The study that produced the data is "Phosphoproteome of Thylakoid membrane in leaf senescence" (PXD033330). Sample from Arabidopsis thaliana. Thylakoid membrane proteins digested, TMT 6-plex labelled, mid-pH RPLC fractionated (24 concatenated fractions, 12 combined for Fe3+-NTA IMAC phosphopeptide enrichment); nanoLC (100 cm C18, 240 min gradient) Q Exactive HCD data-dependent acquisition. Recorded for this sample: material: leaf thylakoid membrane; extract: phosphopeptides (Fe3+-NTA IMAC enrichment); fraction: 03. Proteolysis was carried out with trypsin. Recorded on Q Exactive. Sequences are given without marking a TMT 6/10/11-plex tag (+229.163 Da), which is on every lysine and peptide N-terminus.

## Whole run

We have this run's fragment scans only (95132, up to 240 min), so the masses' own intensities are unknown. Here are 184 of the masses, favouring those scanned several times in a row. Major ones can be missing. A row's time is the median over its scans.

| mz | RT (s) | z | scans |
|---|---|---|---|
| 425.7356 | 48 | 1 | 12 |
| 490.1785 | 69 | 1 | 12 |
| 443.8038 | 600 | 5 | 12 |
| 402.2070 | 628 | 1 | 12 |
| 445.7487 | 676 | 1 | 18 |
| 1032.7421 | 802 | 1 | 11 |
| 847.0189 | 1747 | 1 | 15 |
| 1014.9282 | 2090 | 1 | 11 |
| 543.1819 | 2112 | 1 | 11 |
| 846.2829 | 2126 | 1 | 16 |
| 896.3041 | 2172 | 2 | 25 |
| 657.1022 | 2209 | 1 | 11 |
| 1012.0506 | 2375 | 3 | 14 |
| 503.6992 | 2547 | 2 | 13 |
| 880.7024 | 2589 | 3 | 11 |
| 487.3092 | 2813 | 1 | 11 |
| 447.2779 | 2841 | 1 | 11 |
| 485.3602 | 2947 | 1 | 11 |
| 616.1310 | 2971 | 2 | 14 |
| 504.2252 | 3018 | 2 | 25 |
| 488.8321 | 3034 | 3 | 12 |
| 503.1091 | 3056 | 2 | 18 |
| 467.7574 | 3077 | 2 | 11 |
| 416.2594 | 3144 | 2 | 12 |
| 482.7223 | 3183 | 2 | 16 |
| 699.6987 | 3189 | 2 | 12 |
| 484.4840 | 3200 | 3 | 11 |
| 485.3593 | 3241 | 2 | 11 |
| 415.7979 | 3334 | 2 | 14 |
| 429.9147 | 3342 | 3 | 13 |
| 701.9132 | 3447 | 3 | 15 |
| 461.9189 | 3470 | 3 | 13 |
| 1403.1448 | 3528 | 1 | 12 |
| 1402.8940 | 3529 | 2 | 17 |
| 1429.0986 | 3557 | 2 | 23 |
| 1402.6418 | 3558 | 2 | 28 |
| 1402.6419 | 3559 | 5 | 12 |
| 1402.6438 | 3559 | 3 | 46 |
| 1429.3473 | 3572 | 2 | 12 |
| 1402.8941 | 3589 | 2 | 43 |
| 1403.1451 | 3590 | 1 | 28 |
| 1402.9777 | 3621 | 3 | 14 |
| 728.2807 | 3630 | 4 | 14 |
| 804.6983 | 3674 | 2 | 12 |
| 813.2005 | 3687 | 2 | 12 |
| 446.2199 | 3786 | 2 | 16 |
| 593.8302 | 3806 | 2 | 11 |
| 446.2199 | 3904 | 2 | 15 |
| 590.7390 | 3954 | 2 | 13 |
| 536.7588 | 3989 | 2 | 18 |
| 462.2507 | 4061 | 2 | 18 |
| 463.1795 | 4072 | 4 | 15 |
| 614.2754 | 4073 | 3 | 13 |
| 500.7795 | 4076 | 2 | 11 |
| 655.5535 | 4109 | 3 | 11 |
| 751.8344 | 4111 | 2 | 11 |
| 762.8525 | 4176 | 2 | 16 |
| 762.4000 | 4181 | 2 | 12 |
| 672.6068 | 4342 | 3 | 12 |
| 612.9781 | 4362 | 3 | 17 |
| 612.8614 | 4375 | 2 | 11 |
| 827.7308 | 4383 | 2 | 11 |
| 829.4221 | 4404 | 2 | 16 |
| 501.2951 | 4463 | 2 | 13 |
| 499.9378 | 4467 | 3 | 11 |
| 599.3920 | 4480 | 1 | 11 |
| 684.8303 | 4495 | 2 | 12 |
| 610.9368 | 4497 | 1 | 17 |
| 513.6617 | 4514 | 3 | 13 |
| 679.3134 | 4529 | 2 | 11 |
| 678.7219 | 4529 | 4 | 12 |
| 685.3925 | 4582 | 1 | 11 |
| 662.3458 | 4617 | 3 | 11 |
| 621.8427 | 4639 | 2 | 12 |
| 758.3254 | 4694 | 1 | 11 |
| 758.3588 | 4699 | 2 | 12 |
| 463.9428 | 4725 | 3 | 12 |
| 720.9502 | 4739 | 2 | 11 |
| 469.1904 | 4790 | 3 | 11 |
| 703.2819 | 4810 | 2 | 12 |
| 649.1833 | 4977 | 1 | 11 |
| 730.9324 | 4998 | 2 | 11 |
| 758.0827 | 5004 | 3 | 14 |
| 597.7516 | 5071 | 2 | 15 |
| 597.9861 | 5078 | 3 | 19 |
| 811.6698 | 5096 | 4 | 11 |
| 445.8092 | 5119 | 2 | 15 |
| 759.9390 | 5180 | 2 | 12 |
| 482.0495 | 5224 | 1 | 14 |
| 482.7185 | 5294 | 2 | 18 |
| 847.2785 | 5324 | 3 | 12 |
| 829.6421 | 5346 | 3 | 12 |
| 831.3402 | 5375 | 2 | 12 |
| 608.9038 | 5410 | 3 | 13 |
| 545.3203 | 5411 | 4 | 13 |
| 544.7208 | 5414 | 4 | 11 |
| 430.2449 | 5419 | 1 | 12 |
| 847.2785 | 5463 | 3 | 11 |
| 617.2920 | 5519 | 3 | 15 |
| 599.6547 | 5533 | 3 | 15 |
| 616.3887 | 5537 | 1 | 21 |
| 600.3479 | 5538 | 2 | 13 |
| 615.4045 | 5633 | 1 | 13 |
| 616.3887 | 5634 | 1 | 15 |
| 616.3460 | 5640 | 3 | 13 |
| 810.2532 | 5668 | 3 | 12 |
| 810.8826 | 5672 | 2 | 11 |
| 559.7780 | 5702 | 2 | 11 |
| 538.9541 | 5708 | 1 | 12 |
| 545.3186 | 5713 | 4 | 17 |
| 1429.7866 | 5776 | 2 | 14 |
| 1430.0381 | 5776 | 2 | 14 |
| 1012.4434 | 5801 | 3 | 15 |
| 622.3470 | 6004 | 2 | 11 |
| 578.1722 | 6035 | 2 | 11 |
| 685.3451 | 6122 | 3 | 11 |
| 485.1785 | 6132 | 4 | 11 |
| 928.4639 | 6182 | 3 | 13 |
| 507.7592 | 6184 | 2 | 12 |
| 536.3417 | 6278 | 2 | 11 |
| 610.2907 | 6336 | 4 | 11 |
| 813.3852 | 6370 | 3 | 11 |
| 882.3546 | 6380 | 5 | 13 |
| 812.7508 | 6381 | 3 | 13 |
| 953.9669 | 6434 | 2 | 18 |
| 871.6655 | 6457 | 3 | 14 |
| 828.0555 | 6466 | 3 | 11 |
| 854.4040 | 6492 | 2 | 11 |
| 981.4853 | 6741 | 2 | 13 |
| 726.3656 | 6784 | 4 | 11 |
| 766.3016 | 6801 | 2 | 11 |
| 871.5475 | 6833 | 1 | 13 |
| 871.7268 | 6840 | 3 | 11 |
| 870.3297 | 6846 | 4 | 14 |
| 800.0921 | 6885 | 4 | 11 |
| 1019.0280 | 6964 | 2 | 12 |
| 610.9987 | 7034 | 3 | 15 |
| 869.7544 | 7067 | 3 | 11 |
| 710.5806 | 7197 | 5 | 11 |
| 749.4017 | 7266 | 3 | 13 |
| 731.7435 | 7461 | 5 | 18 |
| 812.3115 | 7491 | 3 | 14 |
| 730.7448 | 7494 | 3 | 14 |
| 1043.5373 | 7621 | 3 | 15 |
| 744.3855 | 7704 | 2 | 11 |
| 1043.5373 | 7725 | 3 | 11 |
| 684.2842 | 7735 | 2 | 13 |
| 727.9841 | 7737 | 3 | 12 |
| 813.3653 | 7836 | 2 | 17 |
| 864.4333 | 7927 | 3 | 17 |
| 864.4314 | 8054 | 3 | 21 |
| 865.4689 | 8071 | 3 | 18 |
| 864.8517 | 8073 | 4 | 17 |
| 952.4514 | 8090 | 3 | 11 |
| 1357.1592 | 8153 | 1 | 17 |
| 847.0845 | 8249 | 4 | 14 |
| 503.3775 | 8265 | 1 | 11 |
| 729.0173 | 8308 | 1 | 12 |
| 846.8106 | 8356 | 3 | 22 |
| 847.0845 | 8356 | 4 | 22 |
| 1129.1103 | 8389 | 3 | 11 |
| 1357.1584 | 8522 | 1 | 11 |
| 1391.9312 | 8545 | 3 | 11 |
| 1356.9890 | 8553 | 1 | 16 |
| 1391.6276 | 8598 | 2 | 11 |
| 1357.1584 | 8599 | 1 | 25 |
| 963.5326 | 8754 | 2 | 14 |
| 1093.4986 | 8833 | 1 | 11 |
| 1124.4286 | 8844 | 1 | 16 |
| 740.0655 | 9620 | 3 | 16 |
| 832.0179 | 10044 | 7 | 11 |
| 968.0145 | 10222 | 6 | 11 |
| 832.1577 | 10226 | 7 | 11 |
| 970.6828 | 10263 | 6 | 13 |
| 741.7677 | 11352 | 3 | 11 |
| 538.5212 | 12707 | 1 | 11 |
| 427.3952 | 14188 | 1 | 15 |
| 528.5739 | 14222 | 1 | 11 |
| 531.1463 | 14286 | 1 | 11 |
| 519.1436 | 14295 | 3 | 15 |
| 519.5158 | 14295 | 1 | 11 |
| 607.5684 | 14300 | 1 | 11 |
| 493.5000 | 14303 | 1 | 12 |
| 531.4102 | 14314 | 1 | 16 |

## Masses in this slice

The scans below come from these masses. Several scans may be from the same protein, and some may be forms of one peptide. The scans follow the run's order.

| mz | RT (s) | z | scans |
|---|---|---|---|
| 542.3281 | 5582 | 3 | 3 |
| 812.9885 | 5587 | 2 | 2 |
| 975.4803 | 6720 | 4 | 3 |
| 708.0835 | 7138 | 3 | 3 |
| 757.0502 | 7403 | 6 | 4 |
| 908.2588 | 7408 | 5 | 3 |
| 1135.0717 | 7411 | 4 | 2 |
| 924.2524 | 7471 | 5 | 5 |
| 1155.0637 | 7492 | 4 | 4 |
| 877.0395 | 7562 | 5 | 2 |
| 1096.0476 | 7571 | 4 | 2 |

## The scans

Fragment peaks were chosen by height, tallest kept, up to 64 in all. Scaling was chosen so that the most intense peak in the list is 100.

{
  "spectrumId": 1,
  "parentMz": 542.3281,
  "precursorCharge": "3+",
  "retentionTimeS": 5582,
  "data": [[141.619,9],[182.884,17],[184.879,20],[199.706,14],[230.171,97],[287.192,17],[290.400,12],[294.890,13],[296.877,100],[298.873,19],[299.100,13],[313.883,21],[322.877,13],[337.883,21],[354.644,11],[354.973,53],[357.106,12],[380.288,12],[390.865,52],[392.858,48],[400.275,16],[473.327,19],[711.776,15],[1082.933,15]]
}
Fragment matches: y2 = 473.327, b1 = 287.192, b2 = 400.275, tag ion = 230.171
Match: GLVEKS(+79.97)PK
Reliability: highly likely
Not ruled out: nothing close
Source protein: PHD finger family protein (At3g08020, Q0WKW1)

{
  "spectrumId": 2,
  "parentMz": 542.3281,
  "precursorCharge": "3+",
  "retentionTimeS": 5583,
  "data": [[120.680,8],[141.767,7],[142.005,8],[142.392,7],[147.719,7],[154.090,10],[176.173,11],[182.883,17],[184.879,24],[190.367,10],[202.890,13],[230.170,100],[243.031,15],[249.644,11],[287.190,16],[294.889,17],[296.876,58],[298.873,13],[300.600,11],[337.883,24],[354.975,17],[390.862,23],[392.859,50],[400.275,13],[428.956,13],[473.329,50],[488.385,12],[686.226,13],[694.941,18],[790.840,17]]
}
Same precursor as scan 1 and at about the same time. Recurring here: that scan's b1, b2 and y2.
Fragment matches: y2 = 473.329, b1 = 287.190, b2 = 400.275, tag ion = 230.170
Match: GLVEKS(+79.97)PK
Reliability: highly likely
Not ruled out: nothing close
Source protein: PHD finger family protein (At3g08020, Q0WKW1)

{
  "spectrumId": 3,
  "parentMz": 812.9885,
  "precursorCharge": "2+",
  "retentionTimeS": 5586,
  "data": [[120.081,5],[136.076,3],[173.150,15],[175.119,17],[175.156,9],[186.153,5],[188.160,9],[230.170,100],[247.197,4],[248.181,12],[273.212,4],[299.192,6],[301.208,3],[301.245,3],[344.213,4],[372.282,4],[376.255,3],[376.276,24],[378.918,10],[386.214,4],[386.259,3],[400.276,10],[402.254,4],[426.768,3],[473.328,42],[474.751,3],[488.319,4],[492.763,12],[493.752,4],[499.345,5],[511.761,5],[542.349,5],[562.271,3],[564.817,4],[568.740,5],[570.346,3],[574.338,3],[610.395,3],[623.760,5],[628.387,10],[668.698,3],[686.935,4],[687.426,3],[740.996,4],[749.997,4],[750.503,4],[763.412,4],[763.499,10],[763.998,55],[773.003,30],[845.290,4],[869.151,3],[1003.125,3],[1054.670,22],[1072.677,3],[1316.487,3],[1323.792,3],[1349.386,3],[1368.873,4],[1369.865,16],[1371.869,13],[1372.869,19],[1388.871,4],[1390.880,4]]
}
Fragment matches: y1 = 376.276, y2 = 473.328, b2 = 400.276, b3 = 499.345, b4 = 628.387, y3-H3PO4 = 542.349, b6-H3PO4 = 1054.670, a2 = 372.282, parent-H3PO4++ = 763.998, tag ion = 230.170
Match: GLVEKS(+79.97)PK
Reliability: almost certain
Not ruled out: nothing close
Source protein: PHD finger family protein (At3g08020, Q0WKW1)

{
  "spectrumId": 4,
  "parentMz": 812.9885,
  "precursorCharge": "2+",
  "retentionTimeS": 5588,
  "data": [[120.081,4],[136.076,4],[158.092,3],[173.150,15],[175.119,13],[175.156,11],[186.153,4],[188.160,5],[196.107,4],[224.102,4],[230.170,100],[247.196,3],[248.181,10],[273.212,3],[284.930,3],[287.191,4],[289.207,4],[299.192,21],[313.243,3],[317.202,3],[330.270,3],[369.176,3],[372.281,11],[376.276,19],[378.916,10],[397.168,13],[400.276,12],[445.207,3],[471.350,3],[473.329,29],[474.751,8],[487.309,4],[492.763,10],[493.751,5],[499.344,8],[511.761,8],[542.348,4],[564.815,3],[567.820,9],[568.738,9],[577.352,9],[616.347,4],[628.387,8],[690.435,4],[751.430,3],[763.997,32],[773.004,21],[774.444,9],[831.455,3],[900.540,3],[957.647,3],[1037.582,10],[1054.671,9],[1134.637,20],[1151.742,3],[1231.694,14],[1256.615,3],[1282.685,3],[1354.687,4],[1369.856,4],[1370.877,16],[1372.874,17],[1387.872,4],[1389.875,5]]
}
Same precursor as scan 3 and at about the same time. The peaks in common include scan 3's b2, b3, b4, y1 and y2.
Fragment matches: y1 = 376.276, y2 = 473.329, b1 = 287.191, b2 = 400.276, b3 = 499.344, b4 = 628.387, y3-H3PO4 = 542.348, b6-H3PO4 = 1054.671, b6-H2O = 1134.637, b6-H2O++ = 567.820, b7-H2O = 1231.694, b7-H2O++ = 616.347, a2 = 372.281, a3 = 471.350, parent-H3PO4++ = 763.997, tag ion = 230.170
Match: GLVEKS(+79.97)PK
Reliability: almost certain
Not ruled out: nothing close
Source protein: PHD finger family protein (At3g08020, Q0WKW1)

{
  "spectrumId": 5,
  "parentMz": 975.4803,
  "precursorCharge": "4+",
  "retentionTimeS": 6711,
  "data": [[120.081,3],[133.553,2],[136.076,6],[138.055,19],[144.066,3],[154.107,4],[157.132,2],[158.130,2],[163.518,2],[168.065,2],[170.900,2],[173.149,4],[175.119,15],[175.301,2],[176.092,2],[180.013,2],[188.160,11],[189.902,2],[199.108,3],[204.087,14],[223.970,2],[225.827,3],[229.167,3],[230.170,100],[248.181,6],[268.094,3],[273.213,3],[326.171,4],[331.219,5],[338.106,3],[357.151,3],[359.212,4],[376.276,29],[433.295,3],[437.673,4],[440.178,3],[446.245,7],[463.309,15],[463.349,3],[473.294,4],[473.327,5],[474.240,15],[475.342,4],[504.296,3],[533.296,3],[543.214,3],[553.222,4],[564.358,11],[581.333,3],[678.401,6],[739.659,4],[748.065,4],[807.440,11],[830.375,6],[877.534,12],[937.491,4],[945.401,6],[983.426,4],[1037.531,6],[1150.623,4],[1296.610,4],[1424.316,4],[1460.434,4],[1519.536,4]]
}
Fragment matches: y1 = 376.276, y2 = 463.309, y3 = 564.358, y4 = 678.401, y5 = 807.440, y7 = 1037.531, y8 = 1150.623, b1 = 359.212, b2 = 474.240, b6-CH4SO = 830.375, b7-CH4SO = 945.401, a1 = 331.219, a2 = 446.245, tag ion = 230.170
Match: EDM(+15.99)TGDDEKTKDS(+79.97)PVM(+15.99)GLLTEENTSK
Reliability: more likely than not
Not ruled out: EDM(+15.99)T(+79.97)GDDEKTKDSPVM(+15.99)GLLTEENTSK [less likely]; EDM(+15.99)TGDDEKT(+79.97)KDSPVM(+15.99)GLLTEENTSK [less likely]
Too few site-determining ions to place the modification firmly.
Source protein: hypothetical protein (AT9943_LOCUS15017, A0A7G2EVP2)

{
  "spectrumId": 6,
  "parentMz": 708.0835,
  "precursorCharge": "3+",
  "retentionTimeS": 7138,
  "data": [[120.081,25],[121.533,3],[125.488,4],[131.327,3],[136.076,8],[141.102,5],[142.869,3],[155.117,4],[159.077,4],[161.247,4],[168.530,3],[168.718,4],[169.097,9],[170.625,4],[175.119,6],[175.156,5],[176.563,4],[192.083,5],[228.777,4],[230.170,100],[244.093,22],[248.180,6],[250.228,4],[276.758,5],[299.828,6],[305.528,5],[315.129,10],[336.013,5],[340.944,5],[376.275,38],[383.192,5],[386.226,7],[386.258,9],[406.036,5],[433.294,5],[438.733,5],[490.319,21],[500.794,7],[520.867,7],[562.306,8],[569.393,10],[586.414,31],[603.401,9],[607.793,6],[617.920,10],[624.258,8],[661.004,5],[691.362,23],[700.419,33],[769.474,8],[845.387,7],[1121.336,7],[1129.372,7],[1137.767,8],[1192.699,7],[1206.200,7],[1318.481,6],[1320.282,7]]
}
Fragment matches: y1 = 376.275, y3 = 586.414, y5++ = 520.867, y6++ = 569.393, y7++ = 617.920, b2-H3PO4 = 386.226, b4-H2O = 624.258, b5-H3PO4 = 691.362, immonium F = 120.081, tag ion = 230.170
Match: SS(+79.97)ASFVPPPKPIK
Reliability: about even
Not ruled out: S(+79.97)SASFVPPPKPIK [less likely]; SSAS(+79.97)FVPPPKPIK [less likely]
Too few site-determining ions to place the modification firmly.
Source protein: hypothetical protein (AT9943_LOCUS15017, A0A7G2EVP2)

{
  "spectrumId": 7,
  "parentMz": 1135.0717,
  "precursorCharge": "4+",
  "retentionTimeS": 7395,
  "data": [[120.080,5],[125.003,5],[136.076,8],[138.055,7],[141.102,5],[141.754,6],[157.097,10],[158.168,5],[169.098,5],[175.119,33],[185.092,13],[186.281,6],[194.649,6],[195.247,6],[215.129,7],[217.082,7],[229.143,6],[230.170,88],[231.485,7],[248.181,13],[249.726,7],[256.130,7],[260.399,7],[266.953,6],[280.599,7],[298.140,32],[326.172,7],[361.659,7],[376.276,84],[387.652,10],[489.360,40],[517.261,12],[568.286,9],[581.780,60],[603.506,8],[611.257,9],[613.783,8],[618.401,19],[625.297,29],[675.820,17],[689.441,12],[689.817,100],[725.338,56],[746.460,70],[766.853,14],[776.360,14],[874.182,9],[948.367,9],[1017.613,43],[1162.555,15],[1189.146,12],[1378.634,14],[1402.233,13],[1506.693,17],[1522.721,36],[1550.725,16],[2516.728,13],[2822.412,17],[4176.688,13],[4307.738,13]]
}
Fragment matches: y1 = 376.276, y2 = 489.360, y3 = 618.401, y4 = 689.441, y5 = 746.460, y8 = 1017.613, y19++ = 1189.146, y23++ = 1402.233, b8++ = 517.261, b9 = 1162.555, b9++ = 581.780, b10++ = 625.297, b11 = 1378.634, b11++ = 689.817, b12++ = 725.338, b13 = 1550.725, b13-H2O++ = 766.853, a13 = 1522.721, internal PA-CO = 141.102, internal PS-CO = 157.097, internal PA = 169.098, internal PS = 185.092, internal DT = 217.082, internal SPA = 256.130, internal PAE = 298.140, tag ion = 230.170
Match: RDTAGSESESEATPSPAEESGSGEDKEVEISAIGAEIK
Reliability: highly likely
Not ruled out: nothing close
Source protein: Preprotein translocase subunit SECE1 (SECE1, O23342)

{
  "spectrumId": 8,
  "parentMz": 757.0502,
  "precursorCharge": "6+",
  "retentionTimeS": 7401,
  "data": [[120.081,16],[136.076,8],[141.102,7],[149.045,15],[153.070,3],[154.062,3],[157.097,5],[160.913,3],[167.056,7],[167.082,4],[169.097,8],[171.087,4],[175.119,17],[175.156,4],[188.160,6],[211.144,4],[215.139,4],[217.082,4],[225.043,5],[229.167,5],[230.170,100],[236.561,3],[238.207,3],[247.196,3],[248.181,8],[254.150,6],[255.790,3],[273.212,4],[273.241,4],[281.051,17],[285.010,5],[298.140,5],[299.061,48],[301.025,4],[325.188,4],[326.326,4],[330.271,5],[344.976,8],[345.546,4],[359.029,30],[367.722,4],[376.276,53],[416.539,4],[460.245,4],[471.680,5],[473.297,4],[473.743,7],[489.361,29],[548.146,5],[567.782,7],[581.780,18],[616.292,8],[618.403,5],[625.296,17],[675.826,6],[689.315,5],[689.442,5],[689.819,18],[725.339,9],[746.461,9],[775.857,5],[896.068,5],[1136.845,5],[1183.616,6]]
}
Same neutral mass as scan 7, at another charge and at about the same time. Shared peaks include that scan's b10++, b11++, b12++, y1, y2, y3, y4 and y5.
Fragment matches: y1 = 376.276, y2 = 489.361, y3 = 618.403, y4 = 689.442, y5 = 746.461, b7++ = 473.743, b9++ = 581.780, b10++ = 625.296, b11++ = 689.819, b12++ = 725.339, b13++ = 775.857, b10-H2O++ = 616.292, internal PAE = 298.140, tag ion = 230.170
Match: RDTAGSESESEATPSPAEESGSGEDKEVEISAIGAEIK
Reliability: highly likely
Not ruled out: nothing close
Source protein: Preprotein translocase subunit SECE1 (SECE1, O23342)

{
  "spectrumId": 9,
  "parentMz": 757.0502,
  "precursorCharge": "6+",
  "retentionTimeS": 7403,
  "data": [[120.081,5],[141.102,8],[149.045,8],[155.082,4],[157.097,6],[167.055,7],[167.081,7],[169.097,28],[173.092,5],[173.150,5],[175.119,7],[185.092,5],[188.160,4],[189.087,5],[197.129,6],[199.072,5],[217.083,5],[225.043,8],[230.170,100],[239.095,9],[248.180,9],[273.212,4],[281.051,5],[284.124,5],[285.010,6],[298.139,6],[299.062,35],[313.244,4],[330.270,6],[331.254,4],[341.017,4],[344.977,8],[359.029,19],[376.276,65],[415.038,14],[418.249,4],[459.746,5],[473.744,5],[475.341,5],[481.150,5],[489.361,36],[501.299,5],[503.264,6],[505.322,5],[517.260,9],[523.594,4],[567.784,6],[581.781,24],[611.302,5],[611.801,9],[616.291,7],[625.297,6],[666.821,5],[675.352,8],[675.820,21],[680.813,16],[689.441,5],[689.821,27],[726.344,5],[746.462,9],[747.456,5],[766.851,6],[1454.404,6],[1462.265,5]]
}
The same precursor as scan 8 and at about the same time. The peaks in common include scan 8's b7++, b9++, b10++, b11++, y1, y2, y4 and y5.
Fragment matches: y1 = 376.276, y2 = 489.361, y4 = 689.441, y5 = 746.462, b2 = 501.299, b7++ = 473.744, b8++ = 517.260, b9++ = 581.781, b10++ = 625.297, b11++ = 689.821, b10-H2O++ = 616.291, b11-H2O++ = 680.813, b13-H2O++ = 766.851, internal PAE = 298.139, tag ion = 230.170
Match: RDTAGSESESEATPSPAEESGSGEDKEVEISAIGAEIK
Reliability: highly likely
Not ruled out: nothing close
Source protein: Preprotein translocase subunit SECE1 (SECE1, O23342)

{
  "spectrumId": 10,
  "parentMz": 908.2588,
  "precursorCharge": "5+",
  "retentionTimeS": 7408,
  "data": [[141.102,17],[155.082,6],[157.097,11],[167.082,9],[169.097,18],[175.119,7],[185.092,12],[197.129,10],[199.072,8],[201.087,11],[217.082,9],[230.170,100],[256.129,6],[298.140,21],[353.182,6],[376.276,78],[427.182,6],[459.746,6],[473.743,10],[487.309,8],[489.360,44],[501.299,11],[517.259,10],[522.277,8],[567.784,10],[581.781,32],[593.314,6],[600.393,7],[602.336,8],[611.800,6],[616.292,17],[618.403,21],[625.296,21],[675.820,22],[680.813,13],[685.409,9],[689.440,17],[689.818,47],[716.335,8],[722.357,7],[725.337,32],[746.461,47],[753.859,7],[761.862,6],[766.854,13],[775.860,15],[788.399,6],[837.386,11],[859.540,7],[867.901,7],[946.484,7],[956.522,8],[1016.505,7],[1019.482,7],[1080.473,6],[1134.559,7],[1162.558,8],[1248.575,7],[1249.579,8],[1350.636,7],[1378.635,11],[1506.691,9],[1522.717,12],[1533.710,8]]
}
The same neutral mass as scan 7, in a different charge state and at about the same time. Recurring here: that scan's b11, b11++, b12++, y1, y2, y3, y4 and y5.
Fragment matches: y1 = 376.276, y2 = 489.360, y3 = 618.403, y4 = 689.440, y5 = 746.461, y6 = 859.540, b2 = 501.299, b7 = 946.484, b7++ = 473.743, b8++ = 517.259, b9 = 1162.558, b9++ = 581.781, b10 = 1249.579, b10++ = 625.296, b11 = 1378.635, b11++ = 689.818, b12++ = 725.337, b13++ = 775.860, b15++ = 867.901, y3-H2O = 600.393, b10-H2O++ = 616.292, b11-H2O++ = 680.813, b12-H2O++ = 716.335, b13-H2O++ = 766.854, a9 = 1134.559, a11 = 1350.636, internal PA-CO = 141.102, internal PS-CO = 157.097, internal PS-H2O = 167.082, internal PA = 169.097, internal PS = 185.092, internal DT-H2O = 199.072, internal EA = 201.087, internal DT = 217.082, internal SPA = 256.129, internal PAE = 298.140, internal PSPA = 353.182, internal PAEE = 427.182, internal KE = 487.309, internal EDK = 602.336, tag ion = 230.170
Match: RDTAGSESESEATPSPAEESGSGEDKEVEISAIGAEIK
Reliability: highly likely
Not ruled out: nothing close
Source protein: Preprotein translocase subunit SECE1 (SECE1, O23342)
Likely co-fragmented peptide: YEAEDQDVSLLLSEQDREK (3+, m/z 909.14): b2 = 522.277, b3 = 593.314, b4 = 722.357, b5 = 837.386, b7 = 1080.473

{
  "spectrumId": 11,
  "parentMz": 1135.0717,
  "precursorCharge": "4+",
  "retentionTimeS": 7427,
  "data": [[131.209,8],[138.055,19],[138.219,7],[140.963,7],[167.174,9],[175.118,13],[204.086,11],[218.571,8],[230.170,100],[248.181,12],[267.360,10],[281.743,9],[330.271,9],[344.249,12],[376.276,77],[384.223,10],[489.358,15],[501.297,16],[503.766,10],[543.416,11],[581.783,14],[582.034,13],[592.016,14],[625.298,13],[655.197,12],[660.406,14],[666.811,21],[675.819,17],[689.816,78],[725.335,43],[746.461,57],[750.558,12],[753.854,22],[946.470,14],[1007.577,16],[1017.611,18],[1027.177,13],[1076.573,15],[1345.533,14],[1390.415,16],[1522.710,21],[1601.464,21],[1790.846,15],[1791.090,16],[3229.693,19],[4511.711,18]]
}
The same precursor as scan 7. Recurring here: scan 7's b9++, b10++, b11++, b12++, y1, y2, y5 and y8.
Fragment matches: y1 = 376.276, y2 = 489.358, y5 = 746.461, y8 = 1017.611, b2 = 501.297, b7 = 946.470, b9++ = 581.783, b10++ = 625.298, b11++ = 689.816, b12++ = 725.335, tag ion = 230.170
Match: RDTAGSESESEATPSPAEESGSGEDKEVEISAIGAEIK
Reliability: highly likely
Not ruled out: nothing close
Source protein: Preprotein translocase subunit SECE1 (SECE1, O23342)

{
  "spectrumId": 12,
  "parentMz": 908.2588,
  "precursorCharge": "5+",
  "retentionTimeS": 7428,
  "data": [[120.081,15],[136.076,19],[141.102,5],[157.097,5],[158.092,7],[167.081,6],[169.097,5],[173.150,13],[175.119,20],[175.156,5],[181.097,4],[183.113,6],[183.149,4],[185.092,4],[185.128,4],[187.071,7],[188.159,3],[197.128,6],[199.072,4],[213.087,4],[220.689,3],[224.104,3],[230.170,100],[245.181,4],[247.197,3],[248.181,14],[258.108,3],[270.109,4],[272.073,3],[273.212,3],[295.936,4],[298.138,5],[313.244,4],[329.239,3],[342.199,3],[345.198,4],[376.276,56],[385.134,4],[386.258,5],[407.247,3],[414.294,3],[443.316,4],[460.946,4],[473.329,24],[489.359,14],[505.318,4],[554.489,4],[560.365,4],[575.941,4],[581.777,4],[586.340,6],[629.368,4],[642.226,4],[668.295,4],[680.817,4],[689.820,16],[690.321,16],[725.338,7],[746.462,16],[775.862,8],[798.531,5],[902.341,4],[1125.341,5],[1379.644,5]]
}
The same precursor as scan 10 and at about the same time. The peaks in common include that scan's b9++, b11++, b12++, b13++, y1, y2 and y5.
Fragment matches: y1 = 376.276, y2 = 489.359, y2++ = 245.181, y5 = 746.462, b9++ = 581.777, b11++ = 689.820, b12++ = 725.338, b13++ = 775.862, b11-H2O++ = 680.817, internal GAE = 258.108, internal PAE = 298.138, tag ion = 230.170, b11++ M+1 = 690.321
Match: RDTAGSESESEATPSPAEESGSGEDKEVEISAIGAEIK
Reliability: about even
Not ruled out: nothing close
Source protein: Preprotein translocase subunit SECE1 (SECE1, O23342), if the peptide is right

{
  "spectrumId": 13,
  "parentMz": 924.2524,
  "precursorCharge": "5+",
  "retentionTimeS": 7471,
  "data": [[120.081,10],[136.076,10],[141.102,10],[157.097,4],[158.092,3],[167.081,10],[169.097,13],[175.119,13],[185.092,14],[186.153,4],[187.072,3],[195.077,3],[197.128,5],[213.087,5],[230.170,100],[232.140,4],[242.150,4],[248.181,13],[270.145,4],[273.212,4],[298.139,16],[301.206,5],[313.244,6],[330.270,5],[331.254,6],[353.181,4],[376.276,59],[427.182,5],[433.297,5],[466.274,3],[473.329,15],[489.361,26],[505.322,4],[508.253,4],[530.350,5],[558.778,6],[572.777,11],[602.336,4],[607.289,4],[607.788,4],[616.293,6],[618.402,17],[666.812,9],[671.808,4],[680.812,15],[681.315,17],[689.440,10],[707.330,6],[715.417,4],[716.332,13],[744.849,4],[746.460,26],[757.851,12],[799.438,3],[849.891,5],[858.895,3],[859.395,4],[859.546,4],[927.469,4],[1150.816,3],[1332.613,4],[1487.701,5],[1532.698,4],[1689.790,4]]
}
Relative to scan 7, the neutral mass is about 79.97 Da heavier. Recurring here: that scan's y1, y2, y3, y4 and y5.
Fragment matches: y1 = 376.276, y2 = 489.361, y3 = 618.402, y4 = 689.440, y5 = 746.460, y6 = 859.546, b2-H2O++ = 242.150, b8-H3PO4++ = 508.253, b9-H3PO4++ = 572.777, b10-H3PO4++ = 616.293, b11-H3PO4++ = 680.812, b12-H3PO4++ = 716.332, b13-H3PO4 = 1532.698, b15-H3PO4++ = 858.895, internal ATP = 270.145, internal PAE = 298.139, internal PSPA = 353.181, internal PAEE = 427.182, internal EDK = 602.336, internal KEVE = 715.417, tag ion = 230.170, b11-H3PO4++ M+1 = 681.315, b15-H3PO4++ M+1 = 859.395
Match: RDTAGSES(+79.97)ESEATPSPAEESGSGEDKEVEISAIGAEIK
Reliability: about even
Not ruled out: RDTAGS(+79.97)ESESEATPSPAEESGSGEDKEVEISAIGAEIK [less likely]
Too few site-determining ions to place the modification firmly.
Source protein: Preprotein translocase subunit SECE1 (SECE1, O23342)

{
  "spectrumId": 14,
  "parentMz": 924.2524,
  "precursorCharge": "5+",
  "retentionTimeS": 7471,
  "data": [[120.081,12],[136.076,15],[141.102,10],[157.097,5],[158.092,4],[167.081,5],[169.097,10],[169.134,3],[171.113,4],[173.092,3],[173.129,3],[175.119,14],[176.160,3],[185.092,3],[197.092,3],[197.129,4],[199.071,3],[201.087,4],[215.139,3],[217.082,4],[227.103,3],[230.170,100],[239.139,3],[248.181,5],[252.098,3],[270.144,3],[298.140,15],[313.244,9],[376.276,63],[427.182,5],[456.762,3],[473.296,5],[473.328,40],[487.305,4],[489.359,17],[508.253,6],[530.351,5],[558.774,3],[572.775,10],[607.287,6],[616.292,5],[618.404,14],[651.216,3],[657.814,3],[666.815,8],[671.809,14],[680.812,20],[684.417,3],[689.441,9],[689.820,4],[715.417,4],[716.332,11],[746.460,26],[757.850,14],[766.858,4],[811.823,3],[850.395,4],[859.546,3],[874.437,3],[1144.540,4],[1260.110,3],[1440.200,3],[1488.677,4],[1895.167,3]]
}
Relative to scan 7, this peptide measures about 79.97 Da heavier. Recurring here: that scan's y1, y2, y3, y4 and y5.
Fragment matches: y1 = 376.276, y2 = 489.359, y3 = 618.404, y4 = 689.441, y5 = 746.460, y6 = 859.546, b8-H3PO4++ = 508.253, b9-H3PO4 = 1144.540, b9-H3PO4++ = 572.775, b10-H3PO4++ = 616.292, b11-H3PO4++ = 680.812, b12-H3PO4++ = 716.332, b13-H3PO4++ = 766.858, internal ATP = 270.144, internal PAE = 298.140, internal PAEE = 427.182, internal KEVE = 715.417, tag ion = 230.170
Match: RDTAGSES(+79.97)ESEATPSPAEESGSGEDKEVEISAIGAEIK
Reliability: about even
Not ruled out: RDTAGS(+79.97)ESESEATPSPAEESGSGEDKEVEISAIGAEIK [less likely]; RDT(+79.97)AGSESESEATPSPAEESGSGEDKEVEISAIGAEIK [less likely]
Too few site-determining ions to place the modification firmly.
Source protein: Preprotein translocase subunit SECE1 (SECE1, O23342)

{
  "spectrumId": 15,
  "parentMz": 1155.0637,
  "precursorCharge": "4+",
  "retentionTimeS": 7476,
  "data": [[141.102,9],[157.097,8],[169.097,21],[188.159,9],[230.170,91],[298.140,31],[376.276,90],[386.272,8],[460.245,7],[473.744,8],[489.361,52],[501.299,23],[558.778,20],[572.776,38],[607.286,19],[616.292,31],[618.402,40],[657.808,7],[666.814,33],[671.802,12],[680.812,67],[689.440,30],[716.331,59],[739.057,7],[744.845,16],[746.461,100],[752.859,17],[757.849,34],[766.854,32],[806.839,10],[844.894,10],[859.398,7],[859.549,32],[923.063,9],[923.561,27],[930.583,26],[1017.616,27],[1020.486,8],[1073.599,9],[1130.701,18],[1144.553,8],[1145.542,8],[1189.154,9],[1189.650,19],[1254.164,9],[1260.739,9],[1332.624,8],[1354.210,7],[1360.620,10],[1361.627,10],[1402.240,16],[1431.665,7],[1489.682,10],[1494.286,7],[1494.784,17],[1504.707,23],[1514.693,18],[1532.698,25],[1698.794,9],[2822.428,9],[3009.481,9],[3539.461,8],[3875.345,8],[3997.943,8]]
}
Relative to scan 7, this peptide measures about 79.97 Da heavier. Recurring here: scan 7's y1, y2, y3, y4, y5, y8, y19++ and y23++.
Fragment matches: y1 = 376.276, y2 = 489.361, y3 = 618.402, y4 = 689.440, y5 = 746.461, y6 = 859.549, y7 = 930.583, y8 = 1017.616, y9 = 1130.701, y13++ = 923.063, y16++ = 1073.599, y19++ = 1189.154, y23++ = 1402.240, y25++ = 1494.286, b1 = 386.272, b2 = 501.299, b7++ = 473.744, b9-H3PO4 = 1144.553, b9-H3PO4++ = 572.776, b10-H3PO4++ = 616.292, b11-H3PO4 = 1360.620, b11-H3PO4++ = 680.812, b12-H3PO4 = 1431.665, b12-H3PO4++ = 716.331, b13-H3PO4 = 1532.698, b13-H3PO4++ = 766.854, b13-H2O++ = 806.839, internal PA-CO = 141.102, internal PA = 169.097, internal PAE = 298.140, tag ion = 230.170, y19++ M+1 = 1189.650, b11-H3PO4 M+1 = 1361.627, y25++ M+1 = 1494.784
Match: RDTAGSES(+79.97)ESEATPSPAEESGSGEDKEVEISAIGAEIK
Reliability: highly likely
Not ruled out: RDTAGSESES(+79.97)EATPSPAEESGSGEDKEVEISAIGAEIK [less likely]
Too few site-determining ions to place the modification firmly.
Source protein: Preprotein translocase subunit SECE1 (SECE1, O23342)

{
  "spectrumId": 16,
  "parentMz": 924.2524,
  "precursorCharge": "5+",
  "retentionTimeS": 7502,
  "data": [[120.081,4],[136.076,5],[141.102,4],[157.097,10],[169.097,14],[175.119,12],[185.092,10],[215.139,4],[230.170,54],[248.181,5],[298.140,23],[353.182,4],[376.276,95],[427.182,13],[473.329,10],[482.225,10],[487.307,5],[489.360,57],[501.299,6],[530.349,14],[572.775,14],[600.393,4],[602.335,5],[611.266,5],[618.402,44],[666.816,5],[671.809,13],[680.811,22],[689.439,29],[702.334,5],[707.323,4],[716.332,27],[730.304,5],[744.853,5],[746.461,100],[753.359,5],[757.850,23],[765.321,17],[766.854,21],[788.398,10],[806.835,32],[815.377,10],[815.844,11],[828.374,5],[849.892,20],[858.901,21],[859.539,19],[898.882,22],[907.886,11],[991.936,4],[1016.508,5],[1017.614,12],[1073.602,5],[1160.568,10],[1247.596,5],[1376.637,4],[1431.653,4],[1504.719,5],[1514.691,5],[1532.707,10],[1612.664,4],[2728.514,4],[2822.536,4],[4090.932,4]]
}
The same neutral mass as scan 15, in a different charge state and at about the same time. Shared peaks include scan 15's y1, y2, y3, y4, y5, y6, y8 and y16++.
Fragment matches: y1 = 376.276, y2 = 489.360, y3 = 618.402, y4 = 689.439, y5 = 746.461, y6 = 859.539, y8 = 1017.614, y16++ = 1073.602, b2 = 501.299, b12++ = 765.321, b13++ = 815.844, b15++ = 907.886, b17++ = 991.936, y3-H2O = 600.393, b9-H3PO4++ = 572.775, b11-H3PO4++ = 680.811, b12-H3PO4 = 1431.653, b12-H3PO4++ = 716.332, b13-H3PO4 = 1532.707, b13-H2O = 1612.664, b13-H3PO4++ = 766.854, b13-H2O++ = 806.835, b14-H3PO4++ = 815.377, b15-H3PO4++ = 858.901, b15-H2O++ = 898.882, internal PA-CO = 141.102, internal PS-CO = 157.097, internal PA = 169.097, internal PS = 185.092, internal PAE = 298.140, internal PSPA = 353.182, internal PAEE = 427.182, internal PSPAE = 482.225, internal KE = 487.307, internal EDK = 602.335, internal PSPAEE = 611.266, tag ion = 230.170
Match: RDTAGSES(+79.97)ESEATPSPAEESGSGEDKEVEISAIGAEIK
Reliability: about even
Not ruled out: RDTAGS(+79.97)ESESEATPSPAEESGSGEDKEVEISAIGAEIK [less likely]
Too few site-determining ions to place the modification firmly.
Source protein: Preprotein translocase subunit SECE1 (SECE1, O23342)

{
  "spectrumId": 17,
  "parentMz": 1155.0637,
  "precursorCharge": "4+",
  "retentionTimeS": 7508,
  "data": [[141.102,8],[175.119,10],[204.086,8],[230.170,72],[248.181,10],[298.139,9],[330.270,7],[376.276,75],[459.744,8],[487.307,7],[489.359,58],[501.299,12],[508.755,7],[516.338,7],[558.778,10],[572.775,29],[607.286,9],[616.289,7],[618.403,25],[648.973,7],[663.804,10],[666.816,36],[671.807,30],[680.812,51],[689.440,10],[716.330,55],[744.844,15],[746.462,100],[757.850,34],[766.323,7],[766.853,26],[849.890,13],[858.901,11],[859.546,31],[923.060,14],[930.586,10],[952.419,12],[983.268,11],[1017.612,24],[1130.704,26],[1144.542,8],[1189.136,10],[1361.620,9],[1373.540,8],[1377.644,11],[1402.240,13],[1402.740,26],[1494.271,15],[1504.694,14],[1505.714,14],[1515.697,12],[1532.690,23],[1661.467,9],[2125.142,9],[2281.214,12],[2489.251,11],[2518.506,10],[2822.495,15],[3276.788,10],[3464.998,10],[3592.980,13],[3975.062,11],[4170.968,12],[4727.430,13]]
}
Same precursor as scan 15. Shared peaks include scan 15's y6, y7, y8, y9, y13++, y19++, y23++ and y25++.
Fragment matches: y1 = 376.276, y2 = 489.359, y3 = 618.403, y4 = 689.440, y5 = 746.462, y6 = 859.546, y7 = 930.586, y8 = 1017.612, y9 = 1130.704, y13++ = 923.060, y19++ = 1189.136, y23++ = 1402.240, y25++ = 1494.271, b2 = 501.299, b9-H3PO4 = 1144.542, b9-H3PO4++ = 572.775, b10-H3PO4++ = 616.289, b11-H3PO4++ = 680.812, b12-H3PO4++ = 716.330, b13-H3PO4 = 1532.690, b13-H3PO4++ = 766.853, b15-H3PO4++ = 858.901, internal PAE = 298.139, internal KE = 487.307, tag ion = 230.170, y23++ M+1 = 1402.740
Match: RDTAGSES(+79.97)ESEATPSPAEESGSGEDKEVEISAIGAEIK
Reliability: about even
Not ruled out: RDTAGS(+79.97)ESESEATPSPAEESGSGEDKEVEISAIGAEIK [less likely]; RDT(+79.97)AGSESESEATPSPAEESGSGEDKEVEISAIGAEIK [less likely]
Too few site-determining ions to place the modification firmly.
Source protein: Preprotein translocase subunit SECE1 (SECE1, O23342)

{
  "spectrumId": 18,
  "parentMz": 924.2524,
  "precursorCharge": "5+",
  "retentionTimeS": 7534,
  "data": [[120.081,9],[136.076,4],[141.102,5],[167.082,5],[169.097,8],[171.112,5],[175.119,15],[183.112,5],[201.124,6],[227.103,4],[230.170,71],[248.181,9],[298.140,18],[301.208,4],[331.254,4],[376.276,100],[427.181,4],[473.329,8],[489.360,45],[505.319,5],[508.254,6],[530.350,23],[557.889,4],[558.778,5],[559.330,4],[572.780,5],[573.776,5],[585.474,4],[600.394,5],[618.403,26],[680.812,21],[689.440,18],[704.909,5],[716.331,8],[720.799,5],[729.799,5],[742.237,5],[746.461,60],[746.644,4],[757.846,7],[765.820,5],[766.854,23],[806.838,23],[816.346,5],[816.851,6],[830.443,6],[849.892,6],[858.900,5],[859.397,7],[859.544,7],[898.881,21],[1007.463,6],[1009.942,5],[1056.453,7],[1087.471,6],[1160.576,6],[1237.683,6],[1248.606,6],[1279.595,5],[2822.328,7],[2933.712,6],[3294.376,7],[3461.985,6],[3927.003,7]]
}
The same neutral mass as scan 15, at another charge. Shared peaks include that scan's y1, y2, y3, y4, y5 and y6.
Fragment matches: y1 = 376.276, y2 = 489.360, y3 = 618.403, y4 = 689.440, y5 = 746.461, y6 = 859.544, b11++ = 729.799, b18++ = 1056.453, y3-H2O = 600.394, b8-H3PO4++ = 508.254, b9-H3PO4++ = 572.780, b11-H3PO4++ = 680.812, b11-H2O++ = 720.799, b12-H3PO4++ = 716.331, b13-H3PO4++ = 766.854, b13-H2O++ = 806.838, b15-H3PO4++ = 858.900, b15-H2O++ = 898.881, b18-H3PO4++ = 1007.463, internal PA-CO = 141.102, internal PA = 169.097, internal IG = 171.112, internal IS-H2O = 183.112, internal IS = 201.124, internal PAE = 298.140, internal PAEE = 427.181, tag ion = 230.170, b15-H3PO4++ M+1 = 859.397
Match: RDTAGSES(+79.97)ESEATPSPAEESGSGEDKEVEISAIGAEIK
Reliability: about even
Not ruled out: RDTAGS(+79.97)ESESEATPSPAEESGSGEDKEVEISAIGAEIK [less likely]; RDT(+79.97)AGSESESEATPSPAEESGSGEDKEVEISAIGAEIK [less likely]
Too few site-determining ions to place the modification firmly.
Source protein: Preprotein translocase subunit SECE1 (SECE1, O23342)

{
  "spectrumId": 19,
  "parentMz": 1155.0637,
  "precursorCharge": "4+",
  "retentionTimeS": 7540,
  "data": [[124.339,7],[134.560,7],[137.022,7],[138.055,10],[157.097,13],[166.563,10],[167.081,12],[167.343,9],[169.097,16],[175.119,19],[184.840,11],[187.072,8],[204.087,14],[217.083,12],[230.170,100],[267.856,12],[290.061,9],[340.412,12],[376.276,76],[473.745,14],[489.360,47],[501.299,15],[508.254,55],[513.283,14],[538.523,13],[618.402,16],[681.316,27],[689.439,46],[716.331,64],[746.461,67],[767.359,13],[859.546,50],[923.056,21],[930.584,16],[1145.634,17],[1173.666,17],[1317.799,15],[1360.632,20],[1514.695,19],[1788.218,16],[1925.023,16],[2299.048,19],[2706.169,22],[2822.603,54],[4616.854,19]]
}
The same precursor as scan 15. Shared peaks include scan 15's y1, y2, y3, y4, y5, y6, y7 and y13++.
Fragment matches: y1 = 376.276, y2 = 489.360, y3 = 618.402, y4 = 689.439, y5 = 746.461, y6 = 859.546, y7 = 930.584, y13++ = 923.056, y18++ = 1145.634, b2 = 501.299, b7++ = 473.745, b8-H3PO4++ = 508.254, b11-H3PO4 = 1360.632, b12-H3PO4++ = 716.331, internal PA = 169.097, internal GE = 187.072, internal DT = 217.083, tag ion = 230.170
Match: RDTAGSES(+79.97)ESEATPSPAEESGSGEDKEVEISAIGAEIK
Reliability: more likely than not
Not ruled out: nothing close
Source protein: Preprotein translocase subunit SECE1 (SECE1, O23342), if the peptide is right

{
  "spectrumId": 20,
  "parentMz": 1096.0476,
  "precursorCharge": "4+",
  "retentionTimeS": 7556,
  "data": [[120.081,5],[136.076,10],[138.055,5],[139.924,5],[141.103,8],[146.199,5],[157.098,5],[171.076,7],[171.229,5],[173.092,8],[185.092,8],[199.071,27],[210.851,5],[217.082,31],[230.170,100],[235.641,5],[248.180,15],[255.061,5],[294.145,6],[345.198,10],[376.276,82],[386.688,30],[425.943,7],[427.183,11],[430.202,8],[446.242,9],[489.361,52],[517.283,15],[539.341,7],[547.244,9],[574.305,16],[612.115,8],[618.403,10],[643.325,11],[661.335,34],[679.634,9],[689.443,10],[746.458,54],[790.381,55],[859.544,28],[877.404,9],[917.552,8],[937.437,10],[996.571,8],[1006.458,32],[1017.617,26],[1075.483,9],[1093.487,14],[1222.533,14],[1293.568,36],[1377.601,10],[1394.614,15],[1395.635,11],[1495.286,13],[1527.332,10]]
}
Against scan 8, this peptide measures about 156.10 Da lighter. Shared peaks include scan 8's y1, y2, y3, y4 and y5.
Fragment matches: y1 = 376.276, y2 = 489.361, y3 = 618.403, y4 = 689.443, y5 = 746.458, y6 = 859.544, y8 = 1017.617, b1 = 345.198, b2 = 446.242, b3 = 517.283, b4 = 574.305, b5 = 661.335, b6 = 790.381, b7 = 877.404, b8 = 1006.458, b9 = 1093.487, b10 = 1222.533, b11 = 1293.568, b12 = 1394.614, b5-H2O = 643.325, b9-H2O = 1075.483, internal PS-CO = 157.098, internal TA = 173.092, internal PS = 185.092, internal SE-H2O = 199.071, internal SE = 217.082, internal PAEE = 427.183, tag ion = 230.170
Match: DTAGSESESEATPSPAEESGSGEDKEVEISAIGAEIK
Reliability: almost certain
Not ruled out: nothing close
Source protein: Preprotein translocase subunit SECE1 (SECE1, O23342)

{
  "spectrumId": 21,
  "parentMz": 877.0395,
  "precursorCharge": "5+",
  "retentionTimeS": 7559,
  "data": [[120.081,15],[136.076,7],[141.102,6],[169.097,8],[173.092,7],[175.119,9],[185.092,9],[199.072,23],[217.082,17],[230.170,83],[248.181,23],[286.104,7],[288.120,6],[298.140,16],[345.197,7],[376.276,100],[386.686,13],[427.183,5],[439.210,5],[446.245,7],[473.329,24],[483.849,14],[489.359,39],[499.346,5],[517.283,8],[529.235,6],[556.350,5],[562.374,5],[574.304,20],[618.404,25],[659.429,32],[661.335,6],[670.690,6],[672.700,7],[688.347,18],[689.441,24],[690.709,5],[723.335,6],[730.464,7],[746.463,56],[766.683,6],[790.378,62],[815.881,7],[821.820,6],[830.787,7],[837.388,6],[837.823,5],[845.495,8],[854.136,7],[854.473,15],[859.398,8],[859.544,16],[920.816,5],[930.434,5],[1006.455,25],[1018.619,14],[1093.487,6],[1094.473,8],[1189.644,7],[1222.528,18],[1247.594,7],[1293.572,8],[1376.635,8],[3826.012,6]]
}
The same neutral mass as scan 20, in a different charge state and at about the same time. Shared peaks include that scan's b10, b11, y1, y2, y3, y4, y5 and y6.
Fragment matches: y1 = 376.276, y2 = 489.359, y3 = 618.404, y4 = 689.441, y5 = 746.463, y6 = 859.544, b1 = 345.197, b2 = 446.245, b3 = 517.283, b4 = 574.304, b5 = 661.335, b6 = 790.378, b8 = 1006.455, b9 = 1093.487, b10 = 1222.528, b11 = 1293.572, b7-H2O = 859.398, internal PA-CO = 141.102, internal PA = 169.097, internal TA = 173.092, internal PS = 185.092, internal SE-H2O = 199.072, internal SE = 217.082, internal SEA = 288.120, internal PAE = 298.140, internal PAEE = 427.183, tag ion = 230.170
Match: DTAGSESESEATPSPAEESGSGEDKEVEISAIGAEIK
Reliability: highly likely
Not ruled out: nothing close
Source protein: Preprotein translocase subunit SECE1 (SECE1, O23342)

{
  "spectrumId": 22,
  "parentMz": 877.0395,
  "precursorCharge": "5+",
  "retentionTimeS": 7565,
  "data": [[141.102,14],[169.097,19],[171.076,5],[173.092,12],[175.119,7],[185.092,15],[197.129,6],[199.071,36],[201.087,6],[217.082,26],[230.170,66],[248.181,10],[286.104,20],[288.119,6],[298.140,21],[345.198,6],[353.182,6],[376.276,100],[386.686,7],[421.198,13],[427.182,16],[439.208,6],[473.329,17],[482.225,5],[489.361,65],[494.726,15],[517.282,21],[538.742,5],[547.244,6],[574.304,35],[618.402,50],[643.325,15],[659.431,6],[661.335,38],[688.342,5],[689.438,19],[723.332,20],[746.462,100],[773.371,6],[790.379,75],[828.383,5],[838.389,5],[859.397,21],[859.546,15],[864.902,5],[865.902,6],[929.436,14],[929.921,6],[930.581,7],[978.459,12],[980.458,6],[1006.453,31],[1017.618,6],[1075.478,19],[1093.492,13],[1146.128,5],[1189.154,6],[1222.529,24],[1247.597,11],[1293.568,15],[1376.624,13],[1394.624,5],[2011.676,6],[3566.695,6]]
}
The same precursor as scan 21 and at about the same time. The peaks in common include scan 21's b10, b11, y1, y2, y3, y4, y5 and y6.
Fragment matches: y1 = 376.276, y2 = 489.361, y3 = 618.402, y4 = 689.438, y5 = 746.462, y6 = 859.546, y7 = 930.581, y8 = 1017.618, y19++ = 1189.154, b1 = 345.198, b3 = 517.282, b4 = 574.304, b5 = 661.335, b6 = 790.379, b8 = 1006.453, b9 = 1093.492, b10 = 1222.529, b11 = 1293.568, b12 = 1394.624, b5-H2O = 643.325, b7-H2O = 859.397, b9-H2O = 1075.478, a8 = 978.459, internal PA-CO = 141.102, internal PA = 169.097, internal TA = 173.092, internal PS = 185.092, internal SE-H2O = 199.071, internal EA = 201.087, internal SE = 217.082, internal SEA = 288.119, internal PAE = 298.140, internal PSPA = 353.182, internal PAEE = 427.182, internal PSPAE = 482.225, tag ion = 230.170
Match: DTAGSESESEATPSPAEESGSGEDKEVEISAIGAEIK
Reliability: almost certain
Not ruled out: nothing close
Source protein: Preprotein translocase subunit SECE1 (SECE1, O23342)

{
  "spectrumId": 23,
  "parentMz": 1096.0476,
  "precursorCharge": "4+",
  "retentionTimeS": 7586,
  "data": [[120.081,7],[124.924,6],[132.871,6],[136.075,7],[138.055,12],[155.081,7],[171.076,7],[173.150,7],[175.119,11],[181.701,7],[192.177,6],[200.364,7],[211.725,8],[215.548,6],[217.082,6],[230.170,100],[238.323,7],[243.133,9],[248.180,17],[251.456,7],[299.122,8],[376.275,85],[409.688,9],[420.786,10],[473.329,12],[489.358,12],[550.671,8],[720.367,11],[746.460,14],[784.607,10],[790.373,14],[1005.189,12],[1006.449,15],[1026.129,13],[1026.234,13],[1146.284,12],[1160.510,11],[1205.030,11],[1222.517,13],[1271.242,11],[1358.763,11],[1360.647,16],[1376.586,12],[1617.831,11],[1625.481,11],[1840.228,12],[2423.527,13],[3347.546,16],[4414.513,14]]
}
Same precursor as scan 20. Recurring here: that scan's b6, b8, b10, y1, y2 and y5.
Fragment matches: y1 = 376.275, y2 = 489.358, y5 = 746.460, b6 = 790.373, b8 = 1006.449, b10 = 1222.517, b12-H2O = 1376.586, b29-NH3 = 3347.546, tag ion = 230.170
Match: DTAGSESESEATPSPAEESGSGEDKEVEISAIGAEIK
Reliability: about even
Not ruled out: nothing close
Source protein: Preprotein translocase subunit SECE1 (SECE1, O23342), if the peptide is right

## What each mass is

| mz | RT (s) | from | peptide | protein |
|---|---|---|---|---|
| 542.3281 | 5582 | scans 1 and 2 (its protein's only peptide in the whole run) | GLVEKS(+79.97)PK | PHD finger family protein (Q0WKW1) (rests on one peptide) |
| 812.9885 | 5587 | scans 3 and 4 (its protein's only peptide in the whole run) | GLVEKS(+79.97)PK | PHD finger family protein (Q0WKW1) (rests on one peptide) |
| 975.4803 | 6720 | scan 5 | EDM(+15.99)TGDDEKTKDS(+79.97)PVM(+15.99)GLLTEENTSK (site uncertain) | hypothetical protein (A0A7G2EVP2) |
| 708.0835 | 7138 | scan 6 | SS(+79.97)ASFVPPPKPIK (site uncertain) | hypothetical protein (A0A7G2EVP2) |
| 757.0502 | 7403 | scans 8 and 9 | RDTAGSESESEATPSPAEESGSGEDKEVEISAIGAEIK | SECE1 |
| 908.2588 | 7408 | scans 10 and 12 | RDTAGSESESEATPSPAEESGSGEDKEVEISAIGAEIK | SECE1 |
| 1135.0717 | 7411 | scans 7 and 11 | RDTAGSESESEATPSPAEESGSGEDKEVEISAIGAEIK | SECE1 |
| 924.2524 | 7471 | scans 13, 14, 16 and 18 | RDTAGSES(+79.97)ESEATPSPAEESGSGEDKEVEISAIGAEIK (site uncertain) | SECE1 |
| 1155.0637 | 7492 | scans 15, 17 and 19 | RDTAGSES(+79.97)ESEATPSPAEESGSGEDKEVEISAIGAEIK (site uncertain) | SECE1 |
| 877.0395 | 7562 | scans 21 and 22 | DTAGSESESEATPSPAEESGSGEDKEVEISAIGAEIK | SECE1 |
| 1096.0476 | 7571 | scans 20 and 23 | DTAGSESESEATPSPAEESGSGEDKEVEISAIGAEIK | SECE1 |

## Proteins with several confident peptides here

- Scans 5 and 6: 2 peptides of hypothetical protein (AT9943_LOCUS15017, A0A7G2EVP2). These scans cover residues 133-158 and 432-444 of its 504 residues.
- Scans 7, 8, 9, 10, 11, 13, 14, 15, 16, 17, 18, 20, 21 and 22: 2 peptides of Preprotein translocase subunit SECE1 (SECE1, O23342). These scans cover residues 60-97 of its 177 residues. Scans 12, 19 and 23 may belong here too.